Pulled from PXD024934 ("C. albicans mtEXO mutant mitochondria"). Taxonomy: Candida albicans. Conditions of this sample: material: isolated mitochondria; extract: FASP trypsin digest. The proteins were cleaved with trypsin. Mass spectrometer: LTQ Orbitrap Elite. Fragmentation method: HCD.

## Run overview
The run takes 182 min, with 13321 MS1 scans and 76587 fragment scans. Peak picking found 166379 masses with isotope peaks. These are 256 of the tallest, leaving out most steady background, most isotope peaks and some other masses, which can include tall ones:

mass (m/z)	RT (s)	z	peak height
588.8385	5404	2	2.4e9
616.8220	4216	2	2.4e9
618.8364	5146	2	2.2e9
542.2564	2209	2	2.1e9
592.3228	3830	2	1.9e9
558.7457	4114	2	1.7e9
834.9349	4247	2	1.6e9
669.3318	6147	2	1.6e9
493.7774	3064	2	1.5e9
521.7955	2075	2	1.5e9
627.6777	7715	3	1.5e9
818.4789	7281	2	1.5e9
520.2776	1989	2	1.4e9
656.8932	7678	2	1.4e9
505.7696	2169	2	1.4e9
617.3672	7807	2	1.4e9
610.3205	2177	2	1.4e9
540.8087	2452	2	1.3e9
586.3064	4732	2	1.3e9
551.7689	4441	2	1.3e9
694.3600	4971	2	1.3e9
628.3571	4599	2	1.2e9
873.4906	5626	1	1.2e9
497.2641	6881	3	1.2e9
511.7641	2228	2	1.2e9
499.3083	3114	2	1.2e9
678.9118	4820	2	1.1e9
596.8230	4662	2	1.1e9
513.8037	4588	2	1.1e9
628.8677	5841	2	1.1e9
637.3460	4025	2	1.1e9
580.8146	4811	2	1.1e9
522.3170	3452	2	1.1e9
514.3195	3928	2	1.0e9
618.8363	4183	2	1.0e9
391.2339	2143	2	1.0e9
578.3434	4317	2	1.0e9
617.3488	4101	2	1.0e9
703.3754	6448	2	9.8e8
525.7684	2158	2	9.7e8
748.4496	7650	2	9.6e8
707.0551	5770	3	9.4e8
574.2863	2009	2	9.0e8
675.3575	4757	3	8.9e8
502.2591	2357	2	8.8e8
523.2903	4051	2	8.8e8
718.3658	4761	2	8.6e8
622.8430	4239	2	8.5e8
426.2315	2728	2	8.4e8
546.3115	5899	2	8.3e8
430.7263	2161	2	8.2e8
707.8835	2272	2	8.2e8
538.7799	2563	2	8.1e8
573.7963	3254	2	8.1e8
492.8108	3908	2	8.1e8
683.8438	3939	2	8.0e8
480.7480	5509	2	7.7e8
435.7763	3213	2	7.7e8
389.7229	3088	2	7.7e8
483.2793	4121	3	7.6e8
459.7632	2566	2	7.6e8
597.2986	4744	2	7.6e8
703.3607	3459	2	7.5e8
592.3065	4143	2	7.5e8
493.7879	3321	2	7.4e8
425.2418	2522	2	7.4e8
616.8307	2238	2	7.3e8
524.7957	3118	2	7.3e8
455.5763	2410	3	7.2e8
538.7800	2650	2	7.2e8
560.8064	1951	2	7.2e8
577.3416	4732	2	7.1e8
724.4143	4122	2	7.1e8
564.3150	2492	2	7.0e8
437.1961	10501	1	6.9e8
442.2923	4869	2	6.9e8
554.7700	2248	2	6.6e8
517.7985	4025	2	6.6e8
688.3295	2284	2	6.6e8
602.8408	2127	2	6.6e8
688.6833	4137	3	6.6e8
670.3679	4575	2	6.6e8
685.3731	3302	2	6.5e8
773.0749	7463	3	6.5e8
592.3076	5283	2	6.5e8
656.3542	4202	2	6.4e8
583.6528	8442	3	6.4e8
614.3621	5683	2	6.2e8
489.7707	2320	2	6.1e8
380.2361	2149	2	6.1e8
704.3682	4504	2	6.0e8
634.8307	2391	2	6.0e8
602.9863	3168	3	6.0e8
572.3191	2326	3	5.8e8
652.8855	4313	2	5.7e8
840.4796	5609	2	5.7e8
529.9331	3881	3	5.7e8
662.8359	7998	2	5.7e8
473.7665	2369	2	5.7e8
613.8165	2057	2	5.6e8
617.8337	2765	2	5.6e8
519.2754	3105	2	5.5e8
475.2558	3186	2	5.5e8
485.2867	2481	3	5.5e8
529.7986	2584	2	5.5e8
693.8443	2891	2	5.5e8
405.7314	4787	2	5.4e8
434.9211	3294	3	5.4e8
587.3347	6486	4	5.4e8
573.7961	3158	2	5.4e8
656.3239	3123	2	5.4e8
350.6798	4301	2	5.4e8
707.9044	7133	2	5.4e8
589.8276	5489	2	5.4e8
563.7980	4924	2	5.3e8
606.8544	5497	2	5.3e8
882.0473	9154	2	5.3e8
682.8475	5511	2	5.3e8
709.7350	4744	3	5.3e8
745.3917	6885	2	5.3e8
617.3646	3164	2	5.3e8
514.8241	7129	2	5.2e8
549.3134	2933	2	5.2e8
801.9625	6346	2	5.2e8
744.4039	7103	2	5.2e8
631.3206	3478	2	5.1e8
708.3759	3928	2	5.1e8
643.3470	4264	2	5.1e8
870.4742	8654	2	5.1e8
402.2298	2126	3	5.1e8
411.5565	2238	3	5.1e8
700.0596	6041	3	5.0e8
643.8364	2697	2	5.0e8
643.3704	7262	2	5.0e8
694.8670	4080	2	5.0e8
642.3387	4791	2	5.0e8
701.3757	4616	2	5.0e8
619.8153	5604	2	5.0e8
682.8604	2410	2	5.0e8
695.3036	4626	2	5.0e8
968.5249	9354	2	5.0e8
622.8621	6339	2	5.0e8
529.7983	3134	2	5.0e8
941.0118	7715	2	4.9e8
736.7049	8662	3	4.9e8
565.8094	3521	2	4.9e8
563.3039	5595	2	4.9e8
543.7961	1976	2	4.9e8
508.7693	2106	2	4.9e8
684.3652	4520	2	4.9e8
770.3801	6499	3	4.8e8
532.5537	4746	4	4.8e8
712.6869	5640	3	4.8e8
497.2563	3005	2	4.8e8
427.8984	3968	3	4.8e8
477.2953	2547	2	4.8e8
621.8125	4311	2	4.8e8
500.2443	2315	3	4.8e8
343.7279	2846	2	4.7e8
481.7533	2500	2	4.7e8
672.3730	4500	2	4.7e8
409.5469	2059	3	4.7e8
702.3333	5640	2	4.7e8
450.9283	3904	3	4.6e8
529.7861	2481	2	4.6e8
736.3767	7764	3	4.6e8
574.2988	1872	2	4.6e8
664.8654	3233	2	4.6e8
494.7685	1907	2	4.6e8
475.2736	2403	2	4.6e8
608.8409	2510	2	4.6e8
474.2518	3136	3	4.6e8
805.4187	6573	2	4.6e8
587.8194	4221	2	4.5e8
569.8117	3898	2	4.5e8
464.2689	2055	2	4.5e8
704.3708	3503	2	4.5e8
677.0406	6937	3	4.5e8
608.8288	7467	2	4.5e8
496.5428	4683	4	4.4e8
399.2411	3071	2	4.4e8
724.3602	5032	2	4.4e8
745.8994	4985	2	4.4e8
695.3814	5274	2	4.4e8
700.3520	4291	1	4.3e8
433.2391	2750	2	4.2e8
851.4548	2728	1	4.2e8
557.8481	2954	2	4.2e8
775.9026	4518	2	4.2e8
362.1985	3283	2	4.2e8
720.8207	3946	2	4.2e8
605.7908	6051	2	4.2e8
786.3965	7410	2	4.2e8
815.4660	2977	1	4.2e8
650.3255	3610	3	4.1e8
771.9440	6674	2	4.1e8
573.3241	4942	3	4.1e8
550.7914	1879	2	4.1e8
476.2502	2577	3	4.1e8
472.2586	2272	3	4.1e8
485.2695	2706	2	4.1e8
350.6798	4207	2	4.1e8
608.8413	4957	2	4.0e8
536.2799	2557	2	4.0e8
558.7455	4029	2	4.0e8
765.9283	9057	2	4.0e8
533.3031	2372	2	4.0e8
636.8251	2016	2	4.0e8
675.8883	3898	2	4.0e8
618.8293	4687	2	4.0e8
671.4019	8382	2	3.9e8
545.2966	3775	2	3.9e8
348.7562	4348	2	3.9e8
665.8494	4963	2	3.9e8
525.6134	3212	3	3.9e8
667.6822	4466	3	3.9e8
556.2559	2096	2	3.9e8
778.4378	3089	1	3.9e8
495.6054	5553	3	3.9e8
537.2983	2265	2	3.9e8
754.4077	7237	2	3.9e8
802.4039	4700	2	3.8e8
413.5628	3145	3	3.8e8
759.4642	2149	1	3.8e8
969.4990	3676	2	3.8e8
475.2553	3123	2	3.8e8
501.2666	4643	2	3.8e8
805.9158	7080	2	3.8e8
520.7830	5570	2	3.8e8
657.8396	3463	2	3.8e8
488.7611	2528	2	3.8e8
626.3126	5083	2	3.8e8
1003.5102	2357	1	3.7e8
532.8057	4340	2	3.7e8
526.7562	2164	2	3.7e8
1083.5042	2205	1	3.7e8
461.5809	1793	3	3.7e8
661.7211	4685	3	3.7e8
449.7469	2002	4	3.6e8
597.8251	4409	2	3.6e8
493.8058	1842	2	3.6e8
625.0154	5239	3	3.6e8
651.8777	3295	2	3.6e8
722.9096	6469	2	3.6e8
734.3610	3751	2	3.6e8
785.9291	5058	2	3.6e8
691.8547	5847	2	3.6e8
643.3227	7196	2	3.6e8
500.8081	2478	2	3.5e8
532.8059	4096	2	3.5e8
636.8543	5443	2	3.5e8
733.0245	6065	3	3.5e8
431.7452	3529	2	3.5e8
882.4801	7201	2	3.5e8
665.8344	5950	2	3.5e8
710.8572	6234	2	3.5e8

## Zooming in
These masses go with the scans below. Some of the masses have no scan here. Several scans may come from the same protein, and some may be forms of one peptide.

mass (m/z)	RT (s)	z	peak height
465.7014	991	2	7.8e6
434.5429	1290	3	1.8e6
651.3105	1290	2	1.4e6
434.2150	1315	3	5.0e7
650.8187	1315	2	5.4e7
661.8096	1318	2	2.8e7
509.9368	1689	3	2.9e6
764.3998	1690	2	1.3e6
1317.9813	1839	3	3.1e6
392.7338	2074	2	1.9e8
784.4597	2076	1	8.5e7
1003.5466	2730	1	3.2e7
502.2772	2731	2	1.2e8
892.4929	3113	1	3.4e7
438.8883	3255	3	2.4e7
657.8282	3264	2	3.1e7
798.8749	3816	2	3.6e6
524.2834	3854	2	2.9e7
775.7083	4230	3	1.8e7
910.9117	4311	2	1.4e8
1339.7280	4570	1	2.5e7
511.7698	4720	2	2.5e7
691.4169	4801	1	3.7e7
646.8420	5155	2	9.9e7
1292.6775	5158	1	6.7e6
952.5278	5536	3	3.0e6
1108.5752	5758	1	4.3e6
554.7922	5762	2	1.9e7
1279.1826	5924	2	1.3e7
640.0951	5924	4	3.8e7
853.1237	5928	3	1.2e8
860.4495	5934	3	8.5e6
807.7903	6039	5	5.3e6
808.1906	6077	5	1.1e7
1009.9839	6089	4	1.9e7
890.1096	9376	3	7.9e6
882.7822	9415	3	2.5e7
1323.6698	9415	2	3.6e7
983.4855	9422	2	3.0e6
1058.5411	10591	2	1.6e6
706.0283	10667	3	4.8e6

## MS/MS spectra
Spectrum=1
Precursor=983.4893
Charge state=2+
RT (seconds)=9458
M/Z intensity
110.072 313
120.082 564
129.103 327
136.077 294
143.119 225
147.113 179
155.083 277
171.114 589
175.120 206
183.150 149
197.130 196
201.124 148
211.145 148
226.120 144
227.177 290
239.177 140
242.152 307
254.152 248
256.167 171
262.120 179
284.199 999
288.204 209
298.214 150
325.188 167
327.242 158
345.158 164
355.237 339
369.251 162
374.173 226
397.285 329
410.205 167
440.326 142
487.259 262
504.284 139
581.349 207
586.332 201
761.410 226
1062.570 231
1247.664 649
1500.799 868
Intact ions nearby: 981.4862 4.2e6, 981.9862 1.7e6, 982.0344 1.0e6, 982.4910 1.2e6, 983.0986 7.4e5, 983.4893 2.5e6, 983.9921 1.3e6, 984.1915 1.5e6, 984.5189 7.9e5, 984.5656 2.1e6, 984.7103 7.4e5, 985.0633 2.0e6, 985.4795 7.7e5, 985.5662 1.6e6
Annotated peaks:
- 147.113: y1 +K
- 504.284: y6
- 1062.570: y12
- 262.120: b2 +NF
- 129.103: y1-H2O
- 201.124: y2-NH3
- 487.259: y6-NH3
- 345.158: b3-H2O
- 120.082: imm F
- 136.077: imm Y
Likeliest peptide: NFTYFMVGSMGLLSAAGAK isolated at M+1
Conf.: possible
Alternatives: none

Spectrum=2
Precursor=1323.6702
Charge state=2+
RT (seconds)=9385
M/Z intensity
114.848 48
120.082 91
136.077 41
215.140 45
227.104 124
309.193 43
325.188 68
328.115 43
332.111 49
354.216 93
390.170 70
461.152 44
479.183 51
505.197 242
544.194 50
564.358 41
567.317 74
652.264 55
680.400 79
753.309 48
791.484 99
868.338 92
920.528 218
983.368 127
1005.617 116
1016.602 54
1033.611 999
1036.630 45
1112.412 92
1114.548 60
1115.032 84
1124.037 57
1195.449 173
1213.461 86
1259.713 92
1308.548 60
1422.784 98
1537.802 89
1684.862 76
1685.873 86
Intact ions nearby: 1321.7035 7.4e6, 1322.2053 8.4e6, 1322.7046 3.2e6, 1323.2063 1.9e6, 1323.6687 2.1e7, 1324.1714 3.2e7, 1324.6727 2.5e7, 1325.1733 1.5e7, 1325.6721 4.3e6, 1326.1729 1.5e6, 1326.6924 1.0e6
Annotated peaks:
- 354.216: b4
- 564.358: b6 +PL
- 791.484: b8 +NL
- 920.528: b9 +E
- 1033.611: b10 +I
- 1259.713: b12 +PE
- 1422.784: b13 +Y
- 1537.802: b14 +D
- 1684.862: b15 +F
- 1115.032: b20-NH3^2
- 1005.617: a10
- 215.140: internal-TL
- 227.104: internal-PE
- 325.188: internal-PLN
- 332.111: internal-TDD
- 390.170: internal-PEY
- 461.152: internal-TDDE
- 479.183: internal-DFTD
- 505.197: internal-PEYD
- 567.317: internal-PLNLE
- 652.264: internal-PEYDF
- 680.400: internal-PLNLEI
- 120.082: imm F
- 136.077: imm Y
- 1685.873: b15 M+1
Likeliest peptide: KGPAPLNLEIPEYDFTDDETLLVG
Conf.: probable
Alternatives: none

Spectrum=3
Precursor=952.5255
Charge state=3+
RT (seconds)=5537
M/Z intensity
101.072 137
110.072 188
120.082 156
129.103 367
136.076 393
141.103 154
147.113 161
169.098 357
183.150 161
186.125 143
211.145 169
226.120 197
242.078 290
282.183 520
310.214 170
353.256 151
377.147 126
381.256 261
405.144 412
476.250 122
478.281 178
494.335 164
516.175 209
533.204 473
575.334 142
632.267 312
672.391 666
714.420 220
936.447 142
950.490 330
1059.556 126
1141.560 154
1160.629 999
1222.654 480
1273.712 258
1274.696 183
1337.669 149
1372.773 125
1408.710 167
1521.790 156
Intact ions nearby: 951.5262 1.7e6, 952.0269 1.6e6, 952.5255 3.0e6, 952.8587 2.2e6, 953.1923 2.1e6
Annotated peaks:
- 147.113: y1 +K
- 478.281: y4 +PPH
- 575.334: y5 +P
- 672.391: y6 +P
- 1059.556: y20^2
- 129.103: y1-H2O
- 282.183: b3-NH3
- 141.103: b3-H2O^2
- 101.072: imm Q
- 110.072: imm H
- 136.076: imm Y
Likeliest peptide: GIKTIPQPPGYIVGTVNDAYVPPPPHK
Conf.: possible
Alternatives: none

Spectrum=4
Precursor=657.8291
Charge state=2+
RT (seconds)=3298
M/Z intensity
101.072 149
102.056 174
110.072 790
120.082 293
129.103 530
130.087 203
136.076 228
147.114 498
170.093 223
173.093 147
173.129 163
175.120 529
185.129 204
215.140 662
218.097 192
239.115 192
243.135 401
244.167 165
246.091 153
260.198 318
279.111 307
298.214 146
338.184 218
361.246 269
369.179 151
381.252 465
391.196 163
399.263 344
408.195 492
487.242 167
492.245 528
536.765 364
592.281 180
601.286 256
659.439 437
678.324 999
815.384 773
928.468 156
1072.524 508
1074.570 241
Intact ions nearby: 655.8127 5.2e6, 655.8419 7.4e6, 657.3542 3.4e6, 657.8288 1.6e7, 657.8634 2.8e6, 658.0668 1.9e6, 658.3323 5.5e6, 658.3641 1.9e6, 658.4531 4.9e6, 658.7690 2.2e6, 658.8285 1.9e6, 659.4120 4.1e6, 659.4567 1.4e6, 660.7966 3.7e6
Annotated peaks:
- 175.120: y1 +R
- 391.196: y3 +SE
- 492.245: y4 +T
- 678.324: y5 +W
- 815.384: y6 +H
- 408.195: y6^2
- 928.468: y7 +L
- 1072.524: y9 +GS
- 536.765: y9^2
- 601.286: y10^2 +E
- 243.135: b2 +LE
- 592.281: y10-H2O^2
- 369.179: b4-H2O
- 215.140: a2
- 338.184: internal-SLH
- 102.056: imm E
- 110.072: imm H
Likeliest peptide: LEGSLHWTSER
Conf.: confident
Alternatives: none

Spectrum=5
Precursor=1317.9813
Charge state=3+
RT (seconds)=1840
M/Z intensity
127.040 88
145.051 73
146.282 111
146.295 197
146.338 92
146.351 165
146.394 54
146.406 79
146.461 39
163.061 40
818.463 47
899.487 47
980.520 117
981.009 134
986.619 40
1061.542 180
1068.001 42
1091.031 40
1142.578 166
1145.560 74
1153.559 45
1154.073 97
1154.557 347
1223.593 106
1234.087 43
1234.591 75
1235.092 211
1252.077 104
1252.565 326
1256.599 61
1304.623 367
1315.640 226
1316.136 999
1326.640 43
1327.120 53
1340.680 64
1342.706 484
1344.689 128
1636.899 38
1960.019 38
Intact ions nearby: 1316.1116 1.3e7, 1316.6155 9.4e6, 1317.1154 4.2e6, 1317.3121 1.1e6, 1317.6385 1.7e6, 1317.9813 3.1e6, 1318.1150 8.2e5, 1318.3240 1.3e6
Annotated peaks: no ion series assigned
Likeliest peptide: unknown

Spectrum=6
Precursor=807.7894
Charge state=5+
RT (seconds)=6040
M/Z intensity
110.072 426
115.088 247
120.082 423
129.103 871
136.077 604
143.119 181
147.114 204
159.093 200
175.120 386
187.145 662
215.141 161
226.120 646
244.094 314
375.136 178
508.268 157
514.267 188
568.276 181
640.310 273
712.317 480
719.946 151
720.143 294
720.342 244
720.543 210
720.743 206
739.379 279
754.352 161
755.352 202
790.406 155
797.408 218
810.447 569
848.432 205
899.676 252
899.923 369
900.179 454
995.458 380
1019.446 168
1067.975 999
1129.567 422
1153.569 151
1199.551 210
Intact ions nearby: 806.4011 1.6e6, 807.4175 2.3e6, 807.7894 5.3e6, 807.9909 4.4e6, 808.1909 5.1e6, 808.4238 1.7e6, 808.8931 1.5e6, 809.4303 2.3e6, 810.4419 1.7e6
Annotated peaks:
- 175.120: y1 +R
- 568.276: y4 +TYE
- 754.352: y5 +W
- 1019.446: y16^2
- 1067.975: y17^2 +P
- 712.317: y17^3
- 215.141: b2 +TI
- 187.145: a2
- 514.267: internal-PPGYV
- 640.310: internal-PQPPGY
- 110.072: imm H
- 136.077: imm Y
- 159.093: imm W
Likeliest peptide: TIPQPPGYVVGTVNDAYKPPSPEHYEGSYHWTYER
Conf.: possible
Alternatives: none

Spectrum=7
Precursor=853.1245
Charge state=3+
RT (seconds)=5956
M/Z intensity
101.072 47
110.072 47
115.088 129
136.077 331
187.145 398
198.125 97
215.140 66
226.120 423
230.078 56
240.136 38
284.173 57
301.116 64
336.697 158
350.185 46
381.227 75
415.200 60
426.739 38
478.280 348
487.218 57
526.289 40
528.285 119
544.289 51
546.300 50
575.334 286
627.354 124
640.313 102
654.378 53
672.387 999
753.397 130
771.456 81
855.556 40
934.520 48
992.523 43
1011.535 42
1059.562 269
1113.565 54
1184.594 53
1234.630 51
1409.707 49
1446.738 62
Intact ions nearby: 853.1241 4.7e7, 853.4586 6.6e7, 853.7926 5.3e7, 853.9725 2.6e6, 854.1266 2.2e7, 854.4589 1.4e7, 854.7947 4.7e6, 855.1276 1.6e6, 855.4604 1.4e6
Annotated peaks:
- 284.173: y2 +HK
- 381.227: y3 +P
- 478.280: y4 +P
- 575.334: y5 +P
- 672.387: y6 +P
- 336.697: y6^2
- 771.456: y7 +V
- 934.520: y8 +Y
- 1234.630: y11 +NDA
- 1059.562: y20^2
- 215.140: b2 +TI
- 187.145: a2
- 198.125: internal-PQ-CO
- 226.120: internal-PQ
- 230.078: internal-ND
- 301.116: internal-NDA
- 415.200: internal-PPGY
- 528.285: internal-PPGYI
- 627.354: internal-PPGYIV
- 640.313: internal-PQPPGY
- 101.072: imm Q
- 110.072: imm H
- 136.077: imm Y
Likeliest peptide: TIPQPPGYIVGTVNDAYVPPPPHK
Conf.: probable
Alternatives: none

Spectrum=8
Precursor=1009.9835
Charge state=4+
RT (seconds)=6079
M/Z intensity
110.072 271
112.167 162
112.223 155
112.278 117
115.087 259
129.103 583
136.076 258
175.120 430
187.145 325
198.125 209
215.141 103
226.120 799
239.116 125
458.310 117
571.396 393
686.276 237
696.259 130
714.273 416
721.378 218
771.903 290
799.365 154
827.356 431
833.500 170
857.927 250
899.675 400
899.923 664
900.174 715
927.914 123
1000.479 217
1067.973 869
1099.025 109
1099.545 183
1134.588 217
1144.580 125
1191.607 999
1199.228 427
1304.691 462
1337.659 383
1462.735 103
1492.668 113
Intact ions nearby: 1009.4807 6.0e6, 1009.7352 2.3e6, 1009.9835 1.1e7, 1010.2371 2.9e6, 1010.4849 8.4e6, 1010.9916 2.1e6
Annotated peaks:
- 175.120: y1 +R
- 1067.973: y17^2
- 1492.668: y25^2
- 215.141: b2 +TI
- 187.145: a2
- 110.072: imm H
- 136.076: imm Y
Likeliest peptide: TIPQPPGYVVGTVN[Deamidated]DAYKPPSPEHYEGSYHWTYER isolated at M+1
Conf.: unlikely
Alternatives: TIPQPPGYVVGTVNDAYKPPSPEHYEGSYHWTYER isolated at M+2 [unlikely]

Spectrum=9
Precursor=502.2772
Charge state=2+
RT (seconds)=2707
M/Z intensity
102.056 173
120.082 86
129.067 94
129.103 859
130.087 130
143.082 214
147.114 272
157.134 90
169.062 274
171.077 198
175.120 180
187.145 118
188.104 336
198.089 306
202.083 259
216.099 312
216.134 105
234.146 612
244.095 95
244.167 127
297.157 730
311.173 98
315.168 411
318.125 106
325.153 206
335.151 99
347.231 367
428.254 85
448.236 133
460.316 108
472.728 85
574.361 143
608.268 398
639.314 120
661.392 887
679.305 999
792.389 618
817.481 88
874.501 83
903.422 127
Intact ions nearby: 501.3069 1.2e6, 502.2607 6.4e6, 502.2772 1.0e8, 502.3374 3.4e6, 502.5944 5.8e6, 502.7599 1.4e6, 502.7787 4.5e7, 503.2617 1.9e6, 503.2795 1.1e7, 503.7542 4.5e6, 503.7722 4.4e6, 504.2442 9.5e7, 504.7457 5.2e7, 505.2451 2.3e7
Annotated peaks:
- 147.114: y1 +K
- 234.146: y2 +S
- 347.231: y3 +I
- 460.316: y4 +I
- 574.361: y5 +N
- 661.392: y6 +S
- 817.481: y8 +GV
- 874.501: y9 +G
- 244.095: b3 +EGG
- 129.103: y1-H2O
- 130.087: y1-NH3
- 216.134: y2-H2O
- 169.062: b2-H2O
- 325.153: b4-H2O
- 639.314: b7-H2O
- 102.056: a1
- 216.099: a3
- 297.157: internal-SNI-H2O
- 315.168: internal-SNI
- 428.254: internal-SNII
Likeliest peptide: EGGVSNIISK
Conf.: confident
Alternatives: none

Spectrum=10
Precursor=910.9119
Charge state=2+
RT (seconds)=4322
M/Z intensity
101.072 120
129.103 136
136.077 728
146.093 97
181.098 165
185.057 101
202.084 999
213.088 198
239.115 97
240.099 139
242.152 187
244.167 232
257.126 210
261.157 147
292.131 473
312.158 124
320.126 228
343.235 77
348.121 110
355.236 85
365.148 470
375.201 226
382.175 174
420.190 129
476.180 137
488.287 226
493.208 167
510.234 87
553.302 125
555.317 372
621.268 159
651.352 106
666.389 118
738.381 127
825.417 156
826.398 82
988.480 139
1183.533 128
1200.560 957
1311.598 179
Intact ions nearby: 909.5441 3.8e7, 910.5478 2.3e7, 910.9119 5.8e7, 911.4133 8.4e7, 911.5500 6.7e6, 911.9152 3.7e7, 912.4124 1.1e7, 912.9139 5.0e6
Annotated peaks:
- 261.157: y2 +NK
- 375.201: y3 +N
- 488.287: y4 +L
- 651.352: y5 +Y
- 738.381: y6 +S
- 825.417: y7 +S
- 988.480: y8 +Y
- 1200.560: y10 +PD
- 202.084: b2 +SN
- 365.148: b3 +Y
- 493.208: b4 +Q
- 621.268: b5 +Q
- 129.103: y1-H2O
- 1183.533: y10-NH3
- 1311.598: y11-NH3
- 185.057: b2-NH3
- 348.121: b3-NH3
- 476.180: b4-NH3
- 213.088: internal-PD
- 257.126: internal-QQ
- 292.131: internal-YQ
- 420.190: internal-YQQ
- 101.072: imm Q
- 136.077: imm Y
Likeliest peptide: SNYQQPDYSSYLNNK
Conf.: confident
Alternatives: none

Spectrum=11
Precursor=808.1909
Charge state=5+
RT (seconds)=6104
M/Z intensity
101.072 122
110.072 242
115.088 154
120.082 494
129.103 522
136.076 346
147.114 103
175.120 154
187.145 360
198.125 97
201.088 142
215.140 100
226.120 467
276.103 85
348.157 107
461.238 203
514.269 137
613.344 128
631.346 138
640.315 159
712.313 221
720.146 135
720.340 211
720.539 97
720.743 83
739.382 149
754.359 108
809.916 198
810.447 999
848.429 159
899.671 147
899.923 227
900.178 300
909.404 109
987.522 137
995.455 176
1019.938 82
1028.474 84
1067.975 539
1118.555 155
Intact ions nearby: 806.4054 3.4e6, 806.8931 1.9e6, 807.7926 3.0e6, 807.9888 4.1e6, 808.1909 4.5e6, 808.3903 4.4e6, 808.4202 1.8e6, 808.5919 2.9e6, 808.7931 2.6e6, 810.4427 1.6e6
Annotated peaks:
- 175.120: y1 +R
- 754.359: y5
- 1067.975: y17^2
- 712.313: y17^3
- 909.404: y22^3
- 215.140: b2 +TI
- 187.145: a2
- 514.269: internal-PPGYV
- 640.315: internal-PQPPGY
- 101.072: imm Q
- 110.072: imm H
- 136.076: imm Y
Likeliest peptide: TIPQPPGYVVGTVNDAYKPPSPEHYEGSYHWTYER isolated at M+2
Conf.: possible
Alternatives: none

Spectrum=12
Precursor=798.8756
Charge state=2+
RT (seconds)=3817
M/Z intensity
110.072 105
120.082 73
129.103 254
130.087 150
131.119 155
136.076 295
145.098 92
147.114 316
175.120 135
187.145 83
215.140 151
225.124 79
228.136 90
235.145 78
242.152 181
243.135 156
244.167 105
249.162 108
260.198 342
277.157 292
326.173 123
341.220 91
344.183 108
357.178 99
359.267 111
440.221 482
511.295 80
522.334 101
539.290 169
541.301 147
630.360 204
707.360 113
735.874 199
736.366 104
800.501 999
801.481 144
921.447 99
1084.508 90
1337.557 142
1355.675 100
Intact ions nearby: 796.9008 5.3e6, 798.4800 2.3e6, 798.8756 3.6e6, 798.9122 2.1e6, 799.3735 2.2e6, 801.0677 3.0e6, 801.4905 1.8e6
Annotated peaks:
- 147.114: y1 +K
- 260.198: y2 +I
- 1337.557: b12
- 129.103: y1-H2O
- 130.087: y1-NH3
- 145.098: a2
Likeliest peptide: TADEIEEANQVDIK plus a sodium ion in place of a proton (+21.982 Da), site not determined
Conf.: unlikely
Alternatives: KNNGGDGSSGSSM[Oxidation]AALK [unlikely]

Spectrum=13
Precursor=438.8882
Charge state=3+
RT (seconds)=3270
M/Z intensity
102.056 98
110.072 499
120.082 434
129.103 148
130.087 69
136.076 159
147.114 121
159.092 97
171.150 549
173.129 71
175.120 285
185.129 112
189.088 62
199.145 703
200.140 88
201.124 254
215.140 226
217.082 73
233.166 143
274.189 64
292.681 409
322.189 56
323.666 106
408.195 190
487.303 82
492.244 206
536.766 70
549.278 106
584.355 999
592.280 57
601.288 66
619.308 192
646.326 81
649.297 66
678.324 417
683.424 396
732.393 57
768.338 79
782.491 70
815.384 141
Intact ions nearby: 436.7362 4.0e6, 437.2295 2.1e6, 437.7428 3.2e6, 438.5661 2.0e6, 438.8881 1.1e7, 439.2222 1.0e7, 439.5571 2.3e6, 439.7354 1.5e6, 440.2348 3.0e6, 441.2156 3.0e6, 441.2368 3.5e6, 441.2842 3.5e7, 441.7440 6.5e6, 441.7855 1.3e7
The same neutral mass as scan 4, in a different charge state and at about the same time. Shared peaks include scan 4's y1, y4, y5, y6, y6^2, y9^2 and y10^2.
Annotated peaks:
- 175.120: y1 +R
- 492.244: y4 +TSE
- 678.324: y5 +W
- 815.384: y6 +H
- 408.195: y6^2
- 536.766: y9^2 +GSL
- 601.288: y10^2 +E
- 592.280: y10-H2O^2
- 215.140: a2
- 102.056: imm E
- 110.072: imm H
- 159.092: imm W
Likeliest peptide: LEGSLHWTSER
Conf.: confident
Alternatives: none

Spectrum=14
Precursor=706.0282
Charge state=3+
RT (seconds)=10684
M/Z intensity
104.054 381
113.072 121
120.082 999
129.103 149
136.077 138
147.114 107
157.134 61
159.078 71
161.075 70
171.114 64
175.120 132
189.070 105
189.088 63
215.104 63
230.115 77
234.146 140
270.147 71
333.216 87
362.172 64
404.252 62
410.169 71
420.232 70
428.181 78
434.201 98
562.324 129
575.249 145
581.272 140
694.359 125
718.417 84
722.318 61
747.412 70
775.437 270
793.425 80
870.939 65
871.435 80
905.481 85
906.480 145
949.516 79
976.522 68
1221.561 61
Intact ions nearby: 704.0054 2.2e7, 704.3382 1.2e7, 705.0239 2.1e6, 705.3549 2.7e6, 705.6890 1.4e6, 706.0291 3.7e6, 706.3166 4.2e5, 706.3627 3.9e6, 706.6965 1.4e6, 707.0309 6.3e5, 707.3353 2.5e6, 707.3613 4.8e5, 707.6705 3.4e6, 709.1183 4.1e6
Annotated peaks:
- 147.114: y1 +K
- 420.232: y4 +AMA
- 747.412: y7 +DVL
- 905.481: y9 +SA
- 976.522: y10 +A
- 189.088: b2 +ST
- 129.103: y1-H2O
- 270.147: b3-H2O
- 230.115: internal-AAS
- 104.054: imm M
- 120.082: imm F
Likeliest peptide: STVEAFLSSFAASADVLAMAK
Conf.: probable
Alternatives: none

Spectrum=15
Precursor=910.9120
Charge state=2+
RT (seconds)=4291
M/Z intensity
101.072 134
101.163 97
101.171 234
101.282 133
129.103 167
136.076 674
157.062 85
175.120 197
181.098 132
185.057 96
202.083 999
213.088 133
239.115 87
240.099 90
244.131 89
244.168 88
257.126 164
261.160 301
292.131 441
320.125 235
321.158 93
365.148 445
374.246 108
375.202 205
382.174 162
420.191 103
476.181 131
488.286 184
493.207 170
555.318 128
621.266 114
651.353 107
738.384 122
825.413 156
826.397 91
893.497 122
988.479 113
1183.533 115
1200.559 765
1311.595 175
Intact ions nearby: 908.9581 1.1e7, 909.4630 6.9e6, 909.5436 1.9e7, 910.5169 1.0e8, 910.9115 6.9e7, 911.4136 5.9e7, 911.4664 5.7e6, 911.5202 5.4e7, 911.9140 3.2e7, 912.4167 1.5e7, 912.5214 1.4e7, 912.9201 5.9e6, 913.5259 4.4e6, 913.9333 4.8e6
Same precursor as scan 10. Recurring here: scan 10's y2, y3, y4, y5, y6, y7, y8 and y10.
Annotated peaks:
- 261.160: y2 +NK
- 375.202: y3 +N
- 488.286: y4 +L
- 651.353: y5 +Y
- 738.384: y6 +S
- 825.413: y7 +S
- 988.479: y8 +Y
- 1200.559: y10 +PD
- 202.083: b2 +SN
- 365.148: b3 +Y
- 493.207: b4 +Q
- 621.266: b5 +Q
- 129.103: y1-H2O
- 244.131: y2-NH3
- 1183.533: y10-NH3
- 1311.595: y11-NH3
- 185.057: b2-NH3
- 476.181: b4-NH3
- 213.088: internal-PD
- 257.126: internal-QQ
- 292.131: internal-YQ
- 420.191: internal-YQQ
- 101.072: imm Q
- 136.076: imm Y
Likeliest peptide: SNYQQPDYSSYLNNK
Conf.: confident
Alternatives: none

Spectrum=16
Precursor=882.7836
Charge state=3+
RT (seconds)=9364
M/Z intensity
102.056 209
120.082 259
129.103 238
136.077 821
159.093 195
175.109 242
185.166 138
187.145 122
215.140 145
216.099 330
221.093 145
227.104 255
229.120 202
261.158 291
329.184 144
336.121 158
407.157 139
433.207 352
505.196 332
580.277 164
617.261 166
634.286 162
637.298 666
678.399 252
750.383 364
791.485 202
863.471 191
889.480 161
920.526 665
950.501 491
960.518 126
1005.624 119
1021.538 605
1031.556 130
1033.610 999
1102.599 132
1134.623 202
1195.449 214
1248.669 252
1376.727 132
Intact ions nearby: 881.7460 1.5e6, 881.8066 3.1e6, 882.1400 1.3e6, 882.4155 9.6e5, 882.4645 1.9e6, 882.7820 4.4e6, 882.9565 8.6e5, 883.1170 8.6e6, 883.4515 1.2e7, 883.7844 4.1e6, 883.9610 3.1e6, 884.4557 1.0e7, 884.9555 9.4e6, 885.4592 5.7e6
The same neutral mass as scan 2, at another charge and at about the same time. The peaks in common include that scan's b8, b9 and b10.
Annotated peaks:
- 175.109: y2 +VG
- 678.399: b7
- 791.485: b8 +L
- 920.526: b9 +E
- 1033.610: b10 +I
- 505.196: internal-PEYD
- 102.056: imm E
- 120.082: imm F
- 136.077: imm Y
Likeliest peptide: KGPAPLNLEIPEYDFTDDETLLVG
Conf.: possible
Alternatives: none

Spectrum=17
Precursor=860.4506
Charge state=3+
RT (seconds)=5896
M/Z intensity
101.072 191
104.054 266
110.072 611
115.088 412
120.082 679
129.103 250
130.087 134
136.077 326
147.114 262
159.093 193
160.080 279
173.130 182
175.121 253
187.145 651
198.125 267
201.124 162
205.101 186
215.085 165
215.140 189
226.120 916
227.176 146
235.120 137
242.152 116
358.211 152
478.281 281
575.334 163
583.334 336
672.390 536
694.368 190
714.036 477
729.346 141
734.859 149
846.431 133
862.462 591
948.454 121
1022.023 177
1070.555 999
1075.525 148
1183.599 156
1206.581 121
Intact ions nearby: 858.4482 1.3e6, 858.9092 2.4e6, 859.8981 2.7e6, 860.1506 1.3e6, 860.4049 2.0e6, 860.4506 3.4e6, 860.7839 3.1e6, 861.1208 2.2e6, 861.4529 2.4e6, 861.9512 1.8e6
Annotated peaks:
- 147.114: y1 +K
- 478.281: y4 +PPH
- 575.334: y5 +P
- 672.390: y6 +P
- 1022.023: y19^2
- 1070.555: y20^2 +P
- 215.140: b2 +TI
- 129.103: y1-H2O
- 130.087: y1-NH3
- 187.145: a2
- 101.072: imm Q
- 110.072: imm H
- 136.077: imm Y
Likeliest peptide: TIPQPPGYIVGTVNDAYVPPPPHK, carrying a sodium ion in place of a proton (+21.982 Da) at an undetermined site
Conf.: possible
Alternatives: none

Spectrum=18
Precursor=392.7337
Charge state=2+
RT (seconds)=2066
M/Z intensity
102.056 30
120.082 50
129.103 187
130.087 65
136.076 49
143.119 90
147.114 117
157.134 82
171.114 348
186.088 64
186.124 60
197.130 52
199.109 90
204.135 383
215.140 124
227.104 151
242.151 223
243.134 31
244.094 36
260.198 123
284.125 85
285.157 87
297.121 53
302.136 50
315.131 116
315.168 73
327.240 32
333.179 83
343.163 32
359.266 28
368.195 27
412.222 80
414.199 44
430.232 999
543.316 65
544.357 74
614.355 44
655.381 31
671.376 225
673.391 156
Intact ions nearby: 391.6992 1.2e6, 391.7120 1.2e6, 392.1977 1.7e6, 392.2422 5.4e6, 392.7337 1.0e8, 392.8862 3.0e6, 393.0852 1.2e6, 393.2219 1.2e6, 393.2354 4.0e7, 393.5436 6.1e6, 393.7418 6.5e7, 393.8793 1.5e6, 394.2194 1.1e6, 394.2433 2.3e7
Annotated peaks:
- 147.114: y1 +K
- 204.135: y2 +G
- 333.179: y3 +E
- 430.232: y4 +P
- 543.316: y5 +I
- 614.355: y6 +A
- 671.376: y7 +G
- 171.114: b2 +LG
- 242.151: b3 +A
- 129.103: y1-H2O
- 130.087: y1-NH3
- 186.124: y2-H2O
- 315.168: y3-H2O
- 412.222: y4-H2O
- 143.119: a2
- 199.109: internal-PE-CO
- 227.104: internal-PE
- 284.125: internal-PEG
- 102.056: imm E
Likeliest peptide: LGAIPEGK
Conf.: confident
Alternatives: none

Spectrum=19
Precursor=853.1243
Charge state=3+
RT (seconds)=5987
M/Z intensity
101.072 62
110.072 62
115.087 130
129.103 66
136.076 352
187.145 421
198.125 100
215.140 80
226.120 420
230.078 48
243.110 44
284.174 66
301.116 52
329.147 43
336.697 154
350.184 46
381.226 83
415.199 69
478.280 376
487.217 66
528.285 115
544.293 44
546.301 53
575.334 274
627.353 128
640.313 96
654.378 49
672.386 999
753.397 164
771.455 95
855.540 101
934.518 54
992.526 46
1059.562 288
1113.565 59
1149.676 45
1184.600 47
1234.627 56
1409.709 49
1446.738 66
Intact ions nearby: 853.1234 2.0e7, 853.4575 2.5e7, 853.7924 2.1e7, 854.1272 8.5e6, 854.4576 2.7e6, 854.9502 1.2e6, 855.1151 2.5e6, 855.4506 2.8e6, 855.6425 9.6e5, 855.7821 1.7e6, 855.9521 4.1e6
Same precursor as scan 7. The peaks in common include that scan's y4, y5, y6, y6^2, y7, y8, y11 and y20^2.
Annotated peaks:
- 284.174: y2 +HK
- 381.226: y3 +P
- 478.280: y4 +P
- 575.334: y5 +P
- 672.386: y6 +P
- 336.697: y6^2
- 771.455: y7 +V
- 934.518: y8 +Y
- 1234.627: y11 +NDA
- 1059.562: y20^2
- 215.140: b2 +TI
- 129.103: y1-H2O
- 187.145: a2
- 198.125: internal-PQ-CO
- 226.120: internal-PQ
- 230.078: internal-ND
- 301.116: internal-NDA
- 329.147: internal-VND
- 415.199: internal-PPGY
- 528.285: internal-PPGYI
- 627.353: internal-PPGYIV
- 640.313: internal-PQPPGY
- 101.072: imm Q
- 110.072: imm H
- 136.076: imm Y
Likeliest peptide: TIPQPPGYIVGTVNDAYVPPPPHK
Conf.: probable
Alternatives: none

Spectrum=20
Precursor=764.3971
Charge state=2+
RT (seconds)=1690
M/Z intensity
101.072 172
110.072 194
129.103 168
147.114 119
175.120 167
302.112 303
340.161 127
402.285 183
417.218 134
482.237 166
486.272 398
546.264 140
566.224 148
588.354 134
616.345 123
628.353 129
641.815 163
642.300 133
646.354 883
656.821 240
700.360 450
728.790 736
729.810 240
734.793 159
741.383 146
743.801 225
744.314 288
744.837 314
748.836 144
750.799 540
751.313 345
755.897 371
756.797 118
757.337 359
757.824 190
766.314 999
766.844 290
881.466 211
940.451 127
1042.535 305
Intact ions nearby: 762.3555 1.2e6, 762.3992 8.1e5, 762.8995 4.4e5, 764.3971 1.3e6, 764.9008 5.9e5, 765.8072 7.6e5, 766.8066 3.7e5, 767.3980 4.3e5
Annotated peaks:
- 147.114: y1 +K
- 402.285: y3 +RV
- 588.354: y5 +AD
- 1042.535: y9
- 486.272: b4
- 940.451: b8
- 641.815: b11^2 +ADR
- 129.103: y1-H2O
- 755.897: p-NH3^2
- 101.072: imm Q
Likeliest peptide: TLRDPQNDADRVK
Conf.: probable
Alternatives: none

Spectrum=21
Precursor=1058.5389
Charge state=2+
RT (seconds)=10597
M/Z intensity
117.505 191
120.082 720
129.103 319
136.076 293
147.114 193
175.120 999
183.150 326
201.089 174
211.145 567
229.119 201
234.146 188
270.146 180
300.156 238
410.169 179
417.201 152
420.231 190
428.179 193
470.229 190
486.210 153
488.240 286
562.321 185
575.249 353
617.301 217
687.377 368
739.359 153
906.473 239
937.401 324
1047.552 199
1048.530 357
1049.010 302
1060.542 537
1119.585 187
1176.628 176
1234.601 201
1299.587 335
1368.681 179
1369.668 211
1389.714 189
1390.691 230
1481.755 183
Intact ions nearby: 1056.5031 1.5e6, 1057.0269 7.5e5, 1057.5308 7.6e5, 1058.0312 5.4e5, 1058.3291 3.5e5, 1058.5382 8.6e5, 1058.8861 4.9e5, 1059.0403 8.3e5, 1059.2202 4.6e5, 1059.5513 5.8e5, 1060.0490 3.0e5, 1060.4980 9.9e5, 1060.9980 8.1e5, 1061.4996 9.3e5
Annotated peaks:
- 147.114: y1 +K
- 420.231: y4 +AMA
- 1047.552: y11
- 1368.681: y14 +SSF
- 1481.755: y15 +L
- 417.201: b4
- 488.240: b5 +A
- 1369.668: b14
- 129.103: y1-H2O
- 1176.628: y12-H2O
- 270.146: b3-H2O
- 470.229: b5-H2O
- 617.301: b6-H2O
- 300.156: internal-VEA
- 120.082: imm F
Likeliest peptide: STVEAFLSSFAASADVLAMAK
Conf.: probable
Alternatives: none

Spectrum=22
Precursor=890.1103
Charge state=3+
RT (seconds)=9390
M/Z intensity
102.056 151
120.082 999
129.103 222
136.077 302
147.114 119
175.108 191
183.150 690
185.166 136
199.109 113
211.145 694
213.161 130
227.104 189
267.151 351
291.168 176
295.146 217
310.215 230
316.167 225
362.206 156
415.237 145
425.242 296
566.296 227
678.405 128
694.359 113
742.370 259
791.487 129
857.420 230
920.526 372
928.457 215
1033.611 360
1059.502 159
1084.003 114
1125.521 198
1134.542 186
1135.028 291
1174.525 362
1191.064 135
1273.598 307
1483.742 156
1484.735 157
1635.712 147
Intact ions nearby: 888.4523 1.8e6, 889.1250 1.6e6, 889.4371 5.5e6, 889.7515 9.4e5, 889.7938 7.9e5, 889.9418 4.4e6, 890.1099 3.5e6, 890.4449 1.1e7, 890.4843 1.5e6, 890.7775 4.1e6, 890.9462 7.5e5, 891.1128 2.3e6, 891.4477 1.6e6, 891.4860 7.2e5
Annotated peaks:
- 175.108: y2 +VG
- 1635.712: y14
- 678.405: b7
- 791.487: b8 +L
- 920.526: b9 +E
- 1033.611: b10 +I
- 1084.003: b19^2
- 1134.542: b20^2 +T
- 1191.064: b21^2 +L
- 1125.521: b20-H2O^2
- 102.056: imm E
- 120.082: imm F
- 136.077: imm Y
Likeliest peptide: KGPAPLNLEIPEYDFTDDETLLVG + a sodium ion in place of a proton (+21.982 Da) (site open)
Conf.: possible
Alternatives: none

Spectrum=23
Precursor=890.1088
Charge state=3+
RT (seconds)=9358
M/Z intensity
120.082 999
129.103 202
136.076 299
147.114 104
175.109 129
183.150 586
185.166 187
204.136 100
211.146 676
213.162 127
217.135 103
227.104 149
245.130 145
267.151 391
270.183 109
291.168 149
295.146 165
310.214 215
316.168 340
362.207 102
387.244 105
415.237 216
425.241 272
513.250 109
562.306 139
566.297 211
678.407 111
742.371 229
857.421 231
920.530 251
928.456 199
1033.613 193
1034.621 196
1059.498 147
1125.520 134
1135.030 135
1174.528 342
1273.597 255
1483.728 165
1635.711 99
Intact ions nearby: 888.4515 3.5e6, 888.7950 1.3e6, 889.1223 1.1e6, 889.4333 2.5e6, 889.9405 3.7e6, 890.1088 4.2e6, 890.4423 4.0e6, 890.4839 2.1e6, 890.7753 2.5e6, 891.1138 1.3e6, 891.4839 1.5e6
Annotated peaks:
- 175.109: y2 +VG
- 1635.711: y14
- 920.530: b9
- 1033.613: b10 +I
- 270.183: y3-H2O
- 217.135: b5-H2O^2
- 387.244: b8-H2O^2
- 1125.520: b20-H2O^2
- 120.082: imm F
- 136.076: imm Y
- 1034.621: b10 M+1
Likeliest peptide: KGPAPLNLEIPEYDFTDDETLLVG, carrying a sodium ion in place of a proton (+21.982 Da) at an undetermined site
Conf.: possible
Alternatives: none

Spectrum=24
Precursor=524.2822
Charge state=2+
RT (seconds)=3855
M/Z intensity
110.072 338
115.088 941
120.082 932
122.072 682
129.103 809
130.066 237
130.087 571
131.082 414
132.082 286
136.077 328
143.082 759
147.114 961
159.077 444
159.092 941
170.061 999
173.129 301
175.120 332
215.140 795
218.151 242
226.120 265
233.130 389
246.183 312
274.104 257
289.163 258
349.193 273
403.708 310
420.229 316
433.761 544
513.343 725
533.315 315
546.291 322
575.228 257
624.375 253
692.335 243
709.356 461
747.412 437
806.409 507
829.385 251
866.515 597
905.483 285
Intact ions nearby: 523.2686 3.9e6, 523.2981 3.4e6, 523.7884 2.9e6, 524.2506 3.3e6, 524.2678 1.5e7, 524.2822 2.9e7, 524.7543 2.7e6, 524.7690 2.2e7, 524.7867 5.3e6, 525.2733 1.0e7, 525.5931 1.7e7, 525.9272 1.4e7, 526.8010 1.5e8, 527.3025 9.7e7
Against scan 14, the neutral mass is about 1068.51 Da lighter. The peaks in common include that scan's y1, y4, y7 and y9.
Annotated peaks:
- 147.114: y1 +K
- 218.151: y2 +A
- 349.193: y3 +M
- 420.229: y4 +A
- 533.315: y5 +L
- 747.412: y7 +DV
- 905.483: y9 +SA
- 143.082: b2 +AA
- 129.103: y1-H2O
- 130.087: y1-NH3
- 115.088: a2
- 274.104: internal-SAD
Likeliest peptide: AASADVLAMAK
Conf.: confident
Alternatives: none

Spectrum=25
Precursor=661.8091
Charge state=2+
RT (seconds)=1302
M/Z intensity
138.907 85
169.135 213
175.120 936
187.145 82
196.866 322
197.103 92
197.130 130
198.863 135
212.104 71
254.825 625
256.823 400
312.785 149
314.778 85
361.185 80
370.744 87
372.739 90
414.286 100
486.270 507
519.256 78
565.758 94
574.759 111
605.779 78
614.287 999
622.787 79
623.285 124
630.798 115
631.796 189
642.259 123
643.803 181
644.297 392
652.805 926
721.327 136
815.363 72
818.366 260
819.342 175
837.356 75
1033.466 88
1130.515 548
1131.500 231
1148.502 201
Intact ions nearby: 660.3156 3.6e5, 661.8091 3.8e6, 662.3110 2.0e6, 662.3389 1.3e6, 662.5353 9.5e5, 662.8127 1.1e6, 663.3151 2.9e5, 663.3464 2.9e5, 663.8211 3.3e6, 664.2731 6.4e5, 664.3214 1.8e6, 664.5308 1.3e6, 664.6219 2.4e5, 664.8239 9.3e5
Annotated peaks:
- 175.120: y1 +R
- 361.185: y3 +AD
- 837.356: y7
- 486.270: b4
- 1033.466: b9
- 1148.502: b10 +D
- 574.759: b10^2
- 819.342: y7-H2O
- 197.130: b2-H2O
- 187.145: a2
- 652.805: p-H2O^2
Likeliest peptide: TLRDPQNDADR with a sodium ion in place of a proton (+21.982 Da); the site is not settled
Conf.: unlikely
Alternatives: none

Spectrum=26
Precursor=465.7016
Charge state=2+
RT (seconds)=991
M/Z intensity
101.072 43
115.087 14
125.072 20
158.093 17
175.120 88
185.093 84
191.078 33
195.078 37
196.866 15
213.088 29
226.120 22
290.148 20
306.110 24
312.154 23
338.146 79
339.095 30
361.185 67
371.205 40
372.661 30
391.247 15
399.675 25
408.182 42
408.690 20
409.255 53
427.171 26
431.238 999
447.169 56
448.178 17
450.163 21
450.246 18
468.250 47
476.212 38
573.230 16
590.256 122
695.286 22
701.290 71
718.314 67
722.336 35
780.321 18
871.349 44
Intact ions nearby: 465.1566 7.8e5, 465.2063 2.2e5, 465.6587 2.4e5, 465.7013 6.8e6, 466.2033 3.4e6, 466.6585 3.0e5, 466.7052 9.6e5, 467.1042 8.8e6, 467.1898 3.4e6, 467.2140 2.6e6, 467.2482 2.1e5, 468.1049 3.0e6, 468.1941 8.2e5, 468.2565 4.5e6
Annotated peaks:
- 175.120: y1 +R
- 290.148: y2 +D
- 361.185: y3 +A
- 476.212: y4 +D
- 590.256: y5 +N
- 718.314: y6 +Q
- 213.088: b2 +DP
- 158.093: y1-NH3
- 573.230: y5-NH3
- 701.290: y6-NH3
- 399.675: y7-NH3^2
- 195.078: b2-H2O
- 185.093: a2
- 101.072: imm Q
Likeliest peptide: DPQNDADR
Conf.: confident
Alternatives: none

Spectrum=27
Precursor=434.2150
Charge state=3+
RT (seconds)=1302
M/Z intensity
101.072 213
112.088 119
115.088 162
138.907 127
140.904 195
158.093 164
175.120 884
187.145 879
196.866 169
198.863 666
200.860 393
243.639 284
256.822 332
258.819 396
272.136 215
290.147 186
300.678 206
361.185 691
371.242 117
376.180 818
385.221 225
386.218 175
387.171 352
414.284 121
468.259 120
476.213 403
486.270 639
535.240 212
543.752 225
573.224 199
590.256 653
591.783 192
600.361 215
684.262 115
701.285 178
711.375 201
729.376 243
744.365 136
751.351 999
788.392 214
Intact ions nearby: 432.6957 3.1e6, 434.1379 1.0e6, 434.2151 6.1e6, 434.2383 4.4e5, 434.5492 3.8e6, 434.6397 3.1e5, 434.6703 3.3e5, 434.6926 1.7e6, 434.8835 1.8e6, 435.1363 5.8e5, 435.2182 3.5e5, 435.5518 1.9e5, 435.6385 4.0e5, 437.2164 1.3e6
Against scan 26, the neutral mass is about 370.23 Da heavier. Shared peaks include that scan's y1, y2, y3, y4 and y5.
Annotated peaks:
- 175.120: y1 +R
- 290.147: y2 +D
- 361.185: y3 +A
- 476.213: y4 +D
- 590.256: y5 +N
- 543.752: y9^2
- 371.242: b3 +TLR
- 486.270: b4 +D
- 243.639: b4^2
- 158.093: y1-NH3
- 272.136: y2-H2O
- 573.224: y5-NH3
- 701.285: y6-NH3
- 535.240: y9-NH3^2
- 591.783: y10-NH3^2
- 468.259: b4-H2O
- 187.145: a2
- 385.221: internal-LRD
- 101.072: imm Q
- 112.088: imm R-NH3
Likeliest peptide: TLRDPQNDADR
Conf.: confident
Alternatives: none

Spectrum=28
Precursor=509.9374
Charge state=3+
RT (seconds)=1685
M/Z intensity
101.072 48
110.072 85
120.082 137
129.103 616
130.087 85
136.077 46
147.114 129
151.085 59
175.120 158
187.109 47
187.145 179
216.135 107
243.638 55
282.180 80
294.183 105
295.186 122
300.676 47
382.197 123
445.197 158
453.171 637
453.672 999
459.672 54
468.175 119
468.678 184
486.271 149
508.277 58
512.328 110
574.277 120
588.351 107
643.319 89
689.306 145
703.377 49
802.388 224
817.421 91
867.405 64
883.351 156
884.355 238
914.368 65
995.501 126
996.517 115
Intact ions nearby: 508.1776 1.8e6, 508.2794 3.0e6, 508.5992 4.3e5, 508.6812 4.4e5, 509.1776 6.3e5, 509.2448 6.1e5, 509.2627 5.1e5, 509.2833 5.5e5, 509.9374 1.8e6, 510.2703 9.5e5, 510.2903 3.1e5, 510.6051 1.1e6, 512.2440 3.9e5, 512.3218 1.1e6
The same neutral mass as scan 20, at another charge and at about the same time. The peaks in common include scan 20's b4, y1 and y5.
Annotated peaks:
- 147.114: y1 +K
- 588.351: y5
- 703.377: y6 +D
- 817.421: y7 +N
- 486.271: b4
- 243.638: b4^2
- 129.103: y1-H2O
- 130.087: y1-NH3
- 187.145: a2
- 101.072: imm Q
Likeliest peptide: TLRDPQNDADRVK
Conf.: probable
Alternatives: none

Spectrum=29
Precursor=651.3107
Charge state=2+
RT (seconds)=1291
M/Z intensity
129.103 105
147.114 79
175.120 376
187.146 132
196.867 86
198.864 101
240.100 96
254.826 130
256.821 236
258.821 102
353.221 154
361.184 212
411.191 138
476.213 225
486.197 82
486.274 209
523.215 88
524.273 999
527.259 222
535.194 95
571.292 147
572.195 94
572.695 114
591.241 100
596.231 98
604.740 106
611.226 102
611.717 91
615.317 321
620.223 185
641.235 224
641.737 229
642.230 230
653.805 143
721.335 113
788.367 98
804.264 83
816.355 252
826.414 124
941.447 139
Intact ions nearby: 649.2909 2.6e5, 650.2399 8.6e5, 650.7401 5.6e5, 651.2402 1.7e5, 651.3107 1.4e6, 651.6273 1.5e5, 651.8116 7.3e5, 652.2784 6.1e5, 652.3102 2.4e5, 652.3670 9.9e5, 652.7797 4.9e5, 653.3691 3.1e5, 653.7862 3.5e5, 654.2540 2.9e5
Compared with scan 27, this peptide measures about 0.98 Da heavier. Shared peaks include scan 27's b4, y1, y3 and y4. Moved by the same mass: that scan's y5 to 591.241.
Annotated peaks:
- 175.120: y1 +R
- 361.184: y3 +AD
- 476.213: y4 +D
- 591.241: y5 +N[Deamidated]
- 816.355: y7 +PQ
- 486.274: b4
- 826.414: b7 +PQN[Deamidated]
- 941.447: b8 +D
- 187.146: a2
Likeliest peptide: TLRDPQN[Deamidated]DADR
Conf.: confident
Alternatives: none

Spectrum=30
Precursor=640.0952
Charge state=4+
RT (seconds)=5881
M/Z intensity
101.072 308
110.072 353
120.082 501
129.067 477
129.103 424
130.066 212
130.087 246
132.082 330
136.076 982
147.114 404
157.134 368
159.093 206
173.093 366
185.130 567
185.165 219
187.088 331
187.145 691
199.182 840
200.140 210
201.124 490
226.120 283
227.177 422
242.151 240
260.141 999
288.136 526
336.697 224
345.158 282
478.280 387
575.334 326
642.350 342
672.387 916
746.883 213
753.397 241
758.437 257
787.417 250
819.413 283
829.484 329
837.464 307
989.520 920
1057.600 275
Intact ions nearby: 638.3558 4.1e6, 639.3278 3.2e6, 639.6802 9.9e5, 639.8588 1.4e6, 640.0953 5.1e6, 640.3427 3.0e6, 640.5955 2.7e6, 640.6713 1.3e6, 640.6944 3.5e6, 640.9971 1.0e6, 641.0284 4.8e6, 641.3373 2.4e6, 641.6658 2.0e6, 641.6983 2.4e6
The same neutral mass as scan 7, in a different charge state. Shared peaks include that scan's y4, y5, y6 and y6^2.
Annotated peaks:
- 147.114: y1 +K
- 478.280: y4 +PPH
- 575.334: y5 +P
- 672.387: y6 +P
- 336.697: y6^2
- 129.103: y1-H2O
- 130.087: y1-NH3
- 787.417: y15-NH3^2
- 187.145: a2
- 101.072: imm Q
- 110.072: imm H
- 136.076: imm Y
Likeliest peptide: TIPQPPGYIVGTVNDAYVPPPPHK
Conf.: possible
Alternatives: none

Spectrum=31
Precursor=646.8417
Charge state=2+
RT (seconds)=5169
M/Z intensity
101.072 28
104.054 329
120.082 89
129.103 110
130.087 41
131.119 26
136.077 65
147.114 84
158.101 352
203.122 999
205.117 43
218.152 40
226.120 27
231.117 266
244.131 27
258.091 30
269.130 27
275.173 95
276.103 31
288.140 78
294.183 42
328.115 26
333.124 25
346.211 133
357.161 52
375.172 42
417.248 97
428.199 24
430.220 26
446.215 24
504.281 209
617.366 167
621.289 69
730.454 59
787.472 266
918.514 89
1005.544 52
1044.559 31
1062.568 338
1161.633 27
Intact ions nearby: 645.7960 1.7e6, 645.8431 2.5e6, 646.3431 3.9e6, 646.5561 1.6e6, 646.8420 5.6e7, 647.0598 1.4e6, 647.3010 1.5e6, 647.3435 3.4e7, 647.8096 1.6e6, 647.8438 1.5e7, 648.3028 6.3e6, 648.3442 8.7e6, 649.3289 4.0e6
Annotated peaks:
- 147.114: y1 +K
- 218.152: y2 +A
- 275.173: y3 +G
- 346.211: y4 +A
- 417.248: y5 +A
- 504.281: y6 +S
- 617.366: y7 +L
- 730.454: y8 +L
- 787.472: y9 +G
- 918.514: y10 +M
- 1005.544: y11 +S
- 1062.568: y12 +G
- 1161.633: y13 +V
- 231.117: b2 +MV
- 288.140: b3 +G
- 375.172: b4 +S
- 129.103: y1-H2O
- 130.087: y1-NH3
- 1044.559: y12-H2O
- 357.161: b4-H2O
- 203.122: a2
- 226.120: internal-VGS-H2O
- 244.131: internal-VGS
- 258.091: internal-GSM-H2O
- 276.103: internal-GSM
- 333.124: internal-GSMG
- 104.054: imm M
Likeliest peptide: MVGSMGLLSAAGAK
Conf.: confident
Alternatives: none

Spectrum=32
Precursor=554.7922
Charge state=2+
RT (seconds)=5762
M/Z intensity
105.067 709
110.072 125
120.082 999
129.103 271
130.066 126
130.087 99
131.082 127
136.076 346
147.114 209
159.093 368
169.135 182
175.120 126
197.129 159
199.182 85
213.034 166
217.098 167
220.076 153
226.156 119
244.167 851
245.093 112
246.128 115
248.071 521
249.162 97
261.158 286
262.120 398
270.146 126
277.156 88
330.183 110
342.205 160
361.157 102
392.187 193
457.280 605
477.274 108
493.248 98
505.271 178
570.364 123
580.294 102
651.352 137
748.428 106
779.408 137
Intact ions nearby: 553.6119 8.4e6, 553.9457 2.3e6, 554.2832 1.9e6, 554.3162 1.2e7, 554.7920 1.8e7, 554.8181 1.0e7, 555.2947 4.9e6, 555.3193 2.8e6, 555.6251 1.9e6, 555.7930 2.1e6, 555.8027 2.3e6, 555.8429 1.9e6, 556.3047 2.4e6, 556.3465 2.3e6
Annotated peaks:
- 147.114: y1 +K
- 244.167: y2 +P
- 748.428: y6
- 248.071: b2 +SC[Carbamidomethyl]
- 361.157: b3 +I
- 129.103: y1-H2O
- 130.087: y1-NH3
- 226.156: y2-H2O
- 220.076: a2
- 342.205: internal-IID
- 392.187: internal-IDY
- 505.271: internal-IIDY
- 136.076: imm Y
Likeliest peptide: SC[Carbamidomethyl]IIDYIPK
Conf.: confident
Alternatives: none

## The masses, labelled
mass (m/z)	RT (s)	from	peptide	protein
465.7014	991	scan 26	DPQNDADR	RIP1
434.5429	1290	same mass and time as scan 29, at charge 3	TLRDPQN[Deamidated]DADR	RIP1
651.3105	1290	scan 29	TLRDPQN[Deamidated]DADR	RIP1
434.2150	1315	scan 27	TLRDPQNDADR	RIP1
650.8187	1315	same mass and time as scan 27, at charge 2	TLRDPQNDADR	RIP1
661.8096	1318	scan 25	TLRDPQNDADR plus a sodium ion in place of a proton (+21.982 Da), site not determined (only a guess)	RIP1, if the peptide is right
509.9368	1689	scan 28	TLRDPQNDADRVK	RIP1
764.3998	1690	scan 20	TLRDPQNDADRVK	RIP1
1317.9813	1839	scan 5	unlabelled	-
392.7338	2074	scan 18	LGAIPEGK	RIP1
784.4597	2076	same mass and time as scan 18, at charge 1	LGAIPEGK	RIP1
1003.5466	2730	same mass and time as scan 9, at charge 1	EGGVSNIISK	Succinate dehydrogenase [ubiquinone] cytochrome b small subunit (A0A1D8PD61)
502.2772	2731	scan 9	EGGVSNIISK	Succinate dehydrogenase [ubiquinone] cytochrome b small subunit (A0A1D8PD61)
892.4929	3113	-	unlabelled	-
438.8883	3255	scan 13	LEGSLHWTSER	Succinate dehydrogenase [ubiquinone] cytochrome b small subunit (A0A1D8PD61)
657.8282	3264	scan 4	LEGSLHWTSER	Succinate dehydrogenase [ubiquinone] cytochrome b small subunit (A0A1D8PD61)
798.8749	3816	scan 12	TADEIEEANQVDIK with a sodium ion in place of a proton (+21.982 Da) (unlocalised) (only a guess)	RIP1, if the peptide is right
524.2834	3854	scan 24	AASADVLAMAK	RIP1
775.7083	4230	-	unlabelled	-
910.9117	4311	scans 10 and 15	SNYQQPDYSSYLNNK	RIP1
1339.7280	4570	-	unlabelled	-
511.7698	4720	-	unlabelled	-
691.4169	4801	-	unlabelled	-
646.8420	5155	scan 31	MVGSMGLLSAAGAK	RIP1
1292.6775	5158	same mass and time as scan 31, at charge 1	MVGSMGLLSAAGAK	RIP1
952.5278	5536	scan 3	GIKTIPQPPGYIVGTVNDAYVPPPPHK (uncertain)	Succinate dehydrogenase [ubiquinone] cytochrome b small subunit (A0A1D8PD61), if the peptide is right
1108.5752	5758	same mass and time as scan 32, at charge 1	SC[Carbamidomethyl]IIDYIPK	Succinate dehydrogenase [ubiquinone] cytochrome b small subunit (A0A1D8PD61)
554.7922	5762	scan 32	SC[Carbamidomethyl]IIDYIPK	Succinate dehydrogenase [ubiquinone] cytochrome b small subunit (A0A1D8PD61)
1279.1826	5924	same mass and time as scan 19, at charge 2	TIPQPPGYIVGTVNDAYVPPPPHK	Succinate dehydrogenase [ubiquinone] cytochrome b small subunit (A0A1D8PD61)
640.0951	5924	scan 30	TIPQPPGYIVGTVNDAYVPPPPHK (uncertain)	Succinate dehydrogenase [ubiquinone] cytochrome b small subunit (A0A1D8PD61), if the peptide is right
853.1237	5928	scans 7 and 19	TIPQPPGYIVGTVNDAYVPPPPHK	Succinate dehydrogenase [ubiquinone] cytochrome b small subunit (A0A1D8PD61)
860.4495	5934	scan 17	TIPQPPGYIVGTVNDAYVPPPPHK and a sodium ion in place of a proton (+21.982 Da), position not fixed by the fragments (only a guess)	Succinate dehydrogenase [ubiquinone] cytochrome b small subunit (A0A1D8PD61), if the peptide is right
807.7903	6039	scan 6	TIPQPPGYVVGTVNDAYKPPSPEHYEGSYHWTYER (uncertain)	a variant or close relative of Succinate dehydrogenase [ubiquinone] cytochrome b small subunit (A0A1D8PD61), if the peptide is right
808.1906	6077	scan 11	TIPQPPGYVVGTVNDAYKPPSPEHYEGSYHWTYER isolated at M+2 (uncertain)	a variant or close relative of Succinate dehydrogenase [ubiquinone] cytochrome b small subunit (A0A1D8PD61), if the peptide is right
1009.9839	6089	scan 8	TIPQPPGYVVGTVN[Deamidated]DAYKPPSPEHYEGSYHWTYER isolated at M+1 (only a guess)	a variant or close relative of Succinate dehydrogenase [ubiquinone] cytochrome b small subunit (A0A1D8PD61), if the peptide is right
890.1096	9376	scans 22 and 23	KGPAPLNLEIPEYDFTDDETLLVG plus a sodium ion in place of a proton (+21.982 Da), site not determined (only a guess)	RIP1, if the peptide is right
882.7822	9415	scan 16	KGPAPLNLEIPEYDFTDDETLLVG (uncertain)	RIP1, if the peptide is right
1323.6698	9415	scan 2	KGPAPLNLEIPEYDFTDDETLLVG	RIP1
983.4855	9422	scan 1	NFTYFMVGSMGLLSAAGAK isolated at M+1 (only a guess)	RIP1, if the peptide is right
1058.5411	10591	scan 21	STVEAFLSSFAASADVLAMAK	RIP1
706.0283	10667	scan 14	STVEAFLSSFAASADVLAMAK	RIP1

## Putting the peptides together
- Scans 2, 10, 14, 15, 18, 20, 21, 24, 26, 27, 28, 29 and 31: 9 peptides of Cytochrome b-c1 complex subunit Rieske, mitochondrial (RIP1, A0A1D8PJX3). These scans cover residues 30-44, 56-90, 95-102, 133-145 and 190-213 of its 213 residues. Scans 1, 12, 16, 22, 23 and 25 may belong here too.
- Scans 4, 7, 9, 13, 19 and 32: 4 peptides of Succinate dehydrogenase [ubiquinone] cytochrome b small subunit (CAALFM_C103940WA, A0A1D8PD61). These scans cover residues 40-74, 116-124 and 156-165 of its 169 residues. Scans 3, 6, 8, 11, 17 and 30 may belong here too.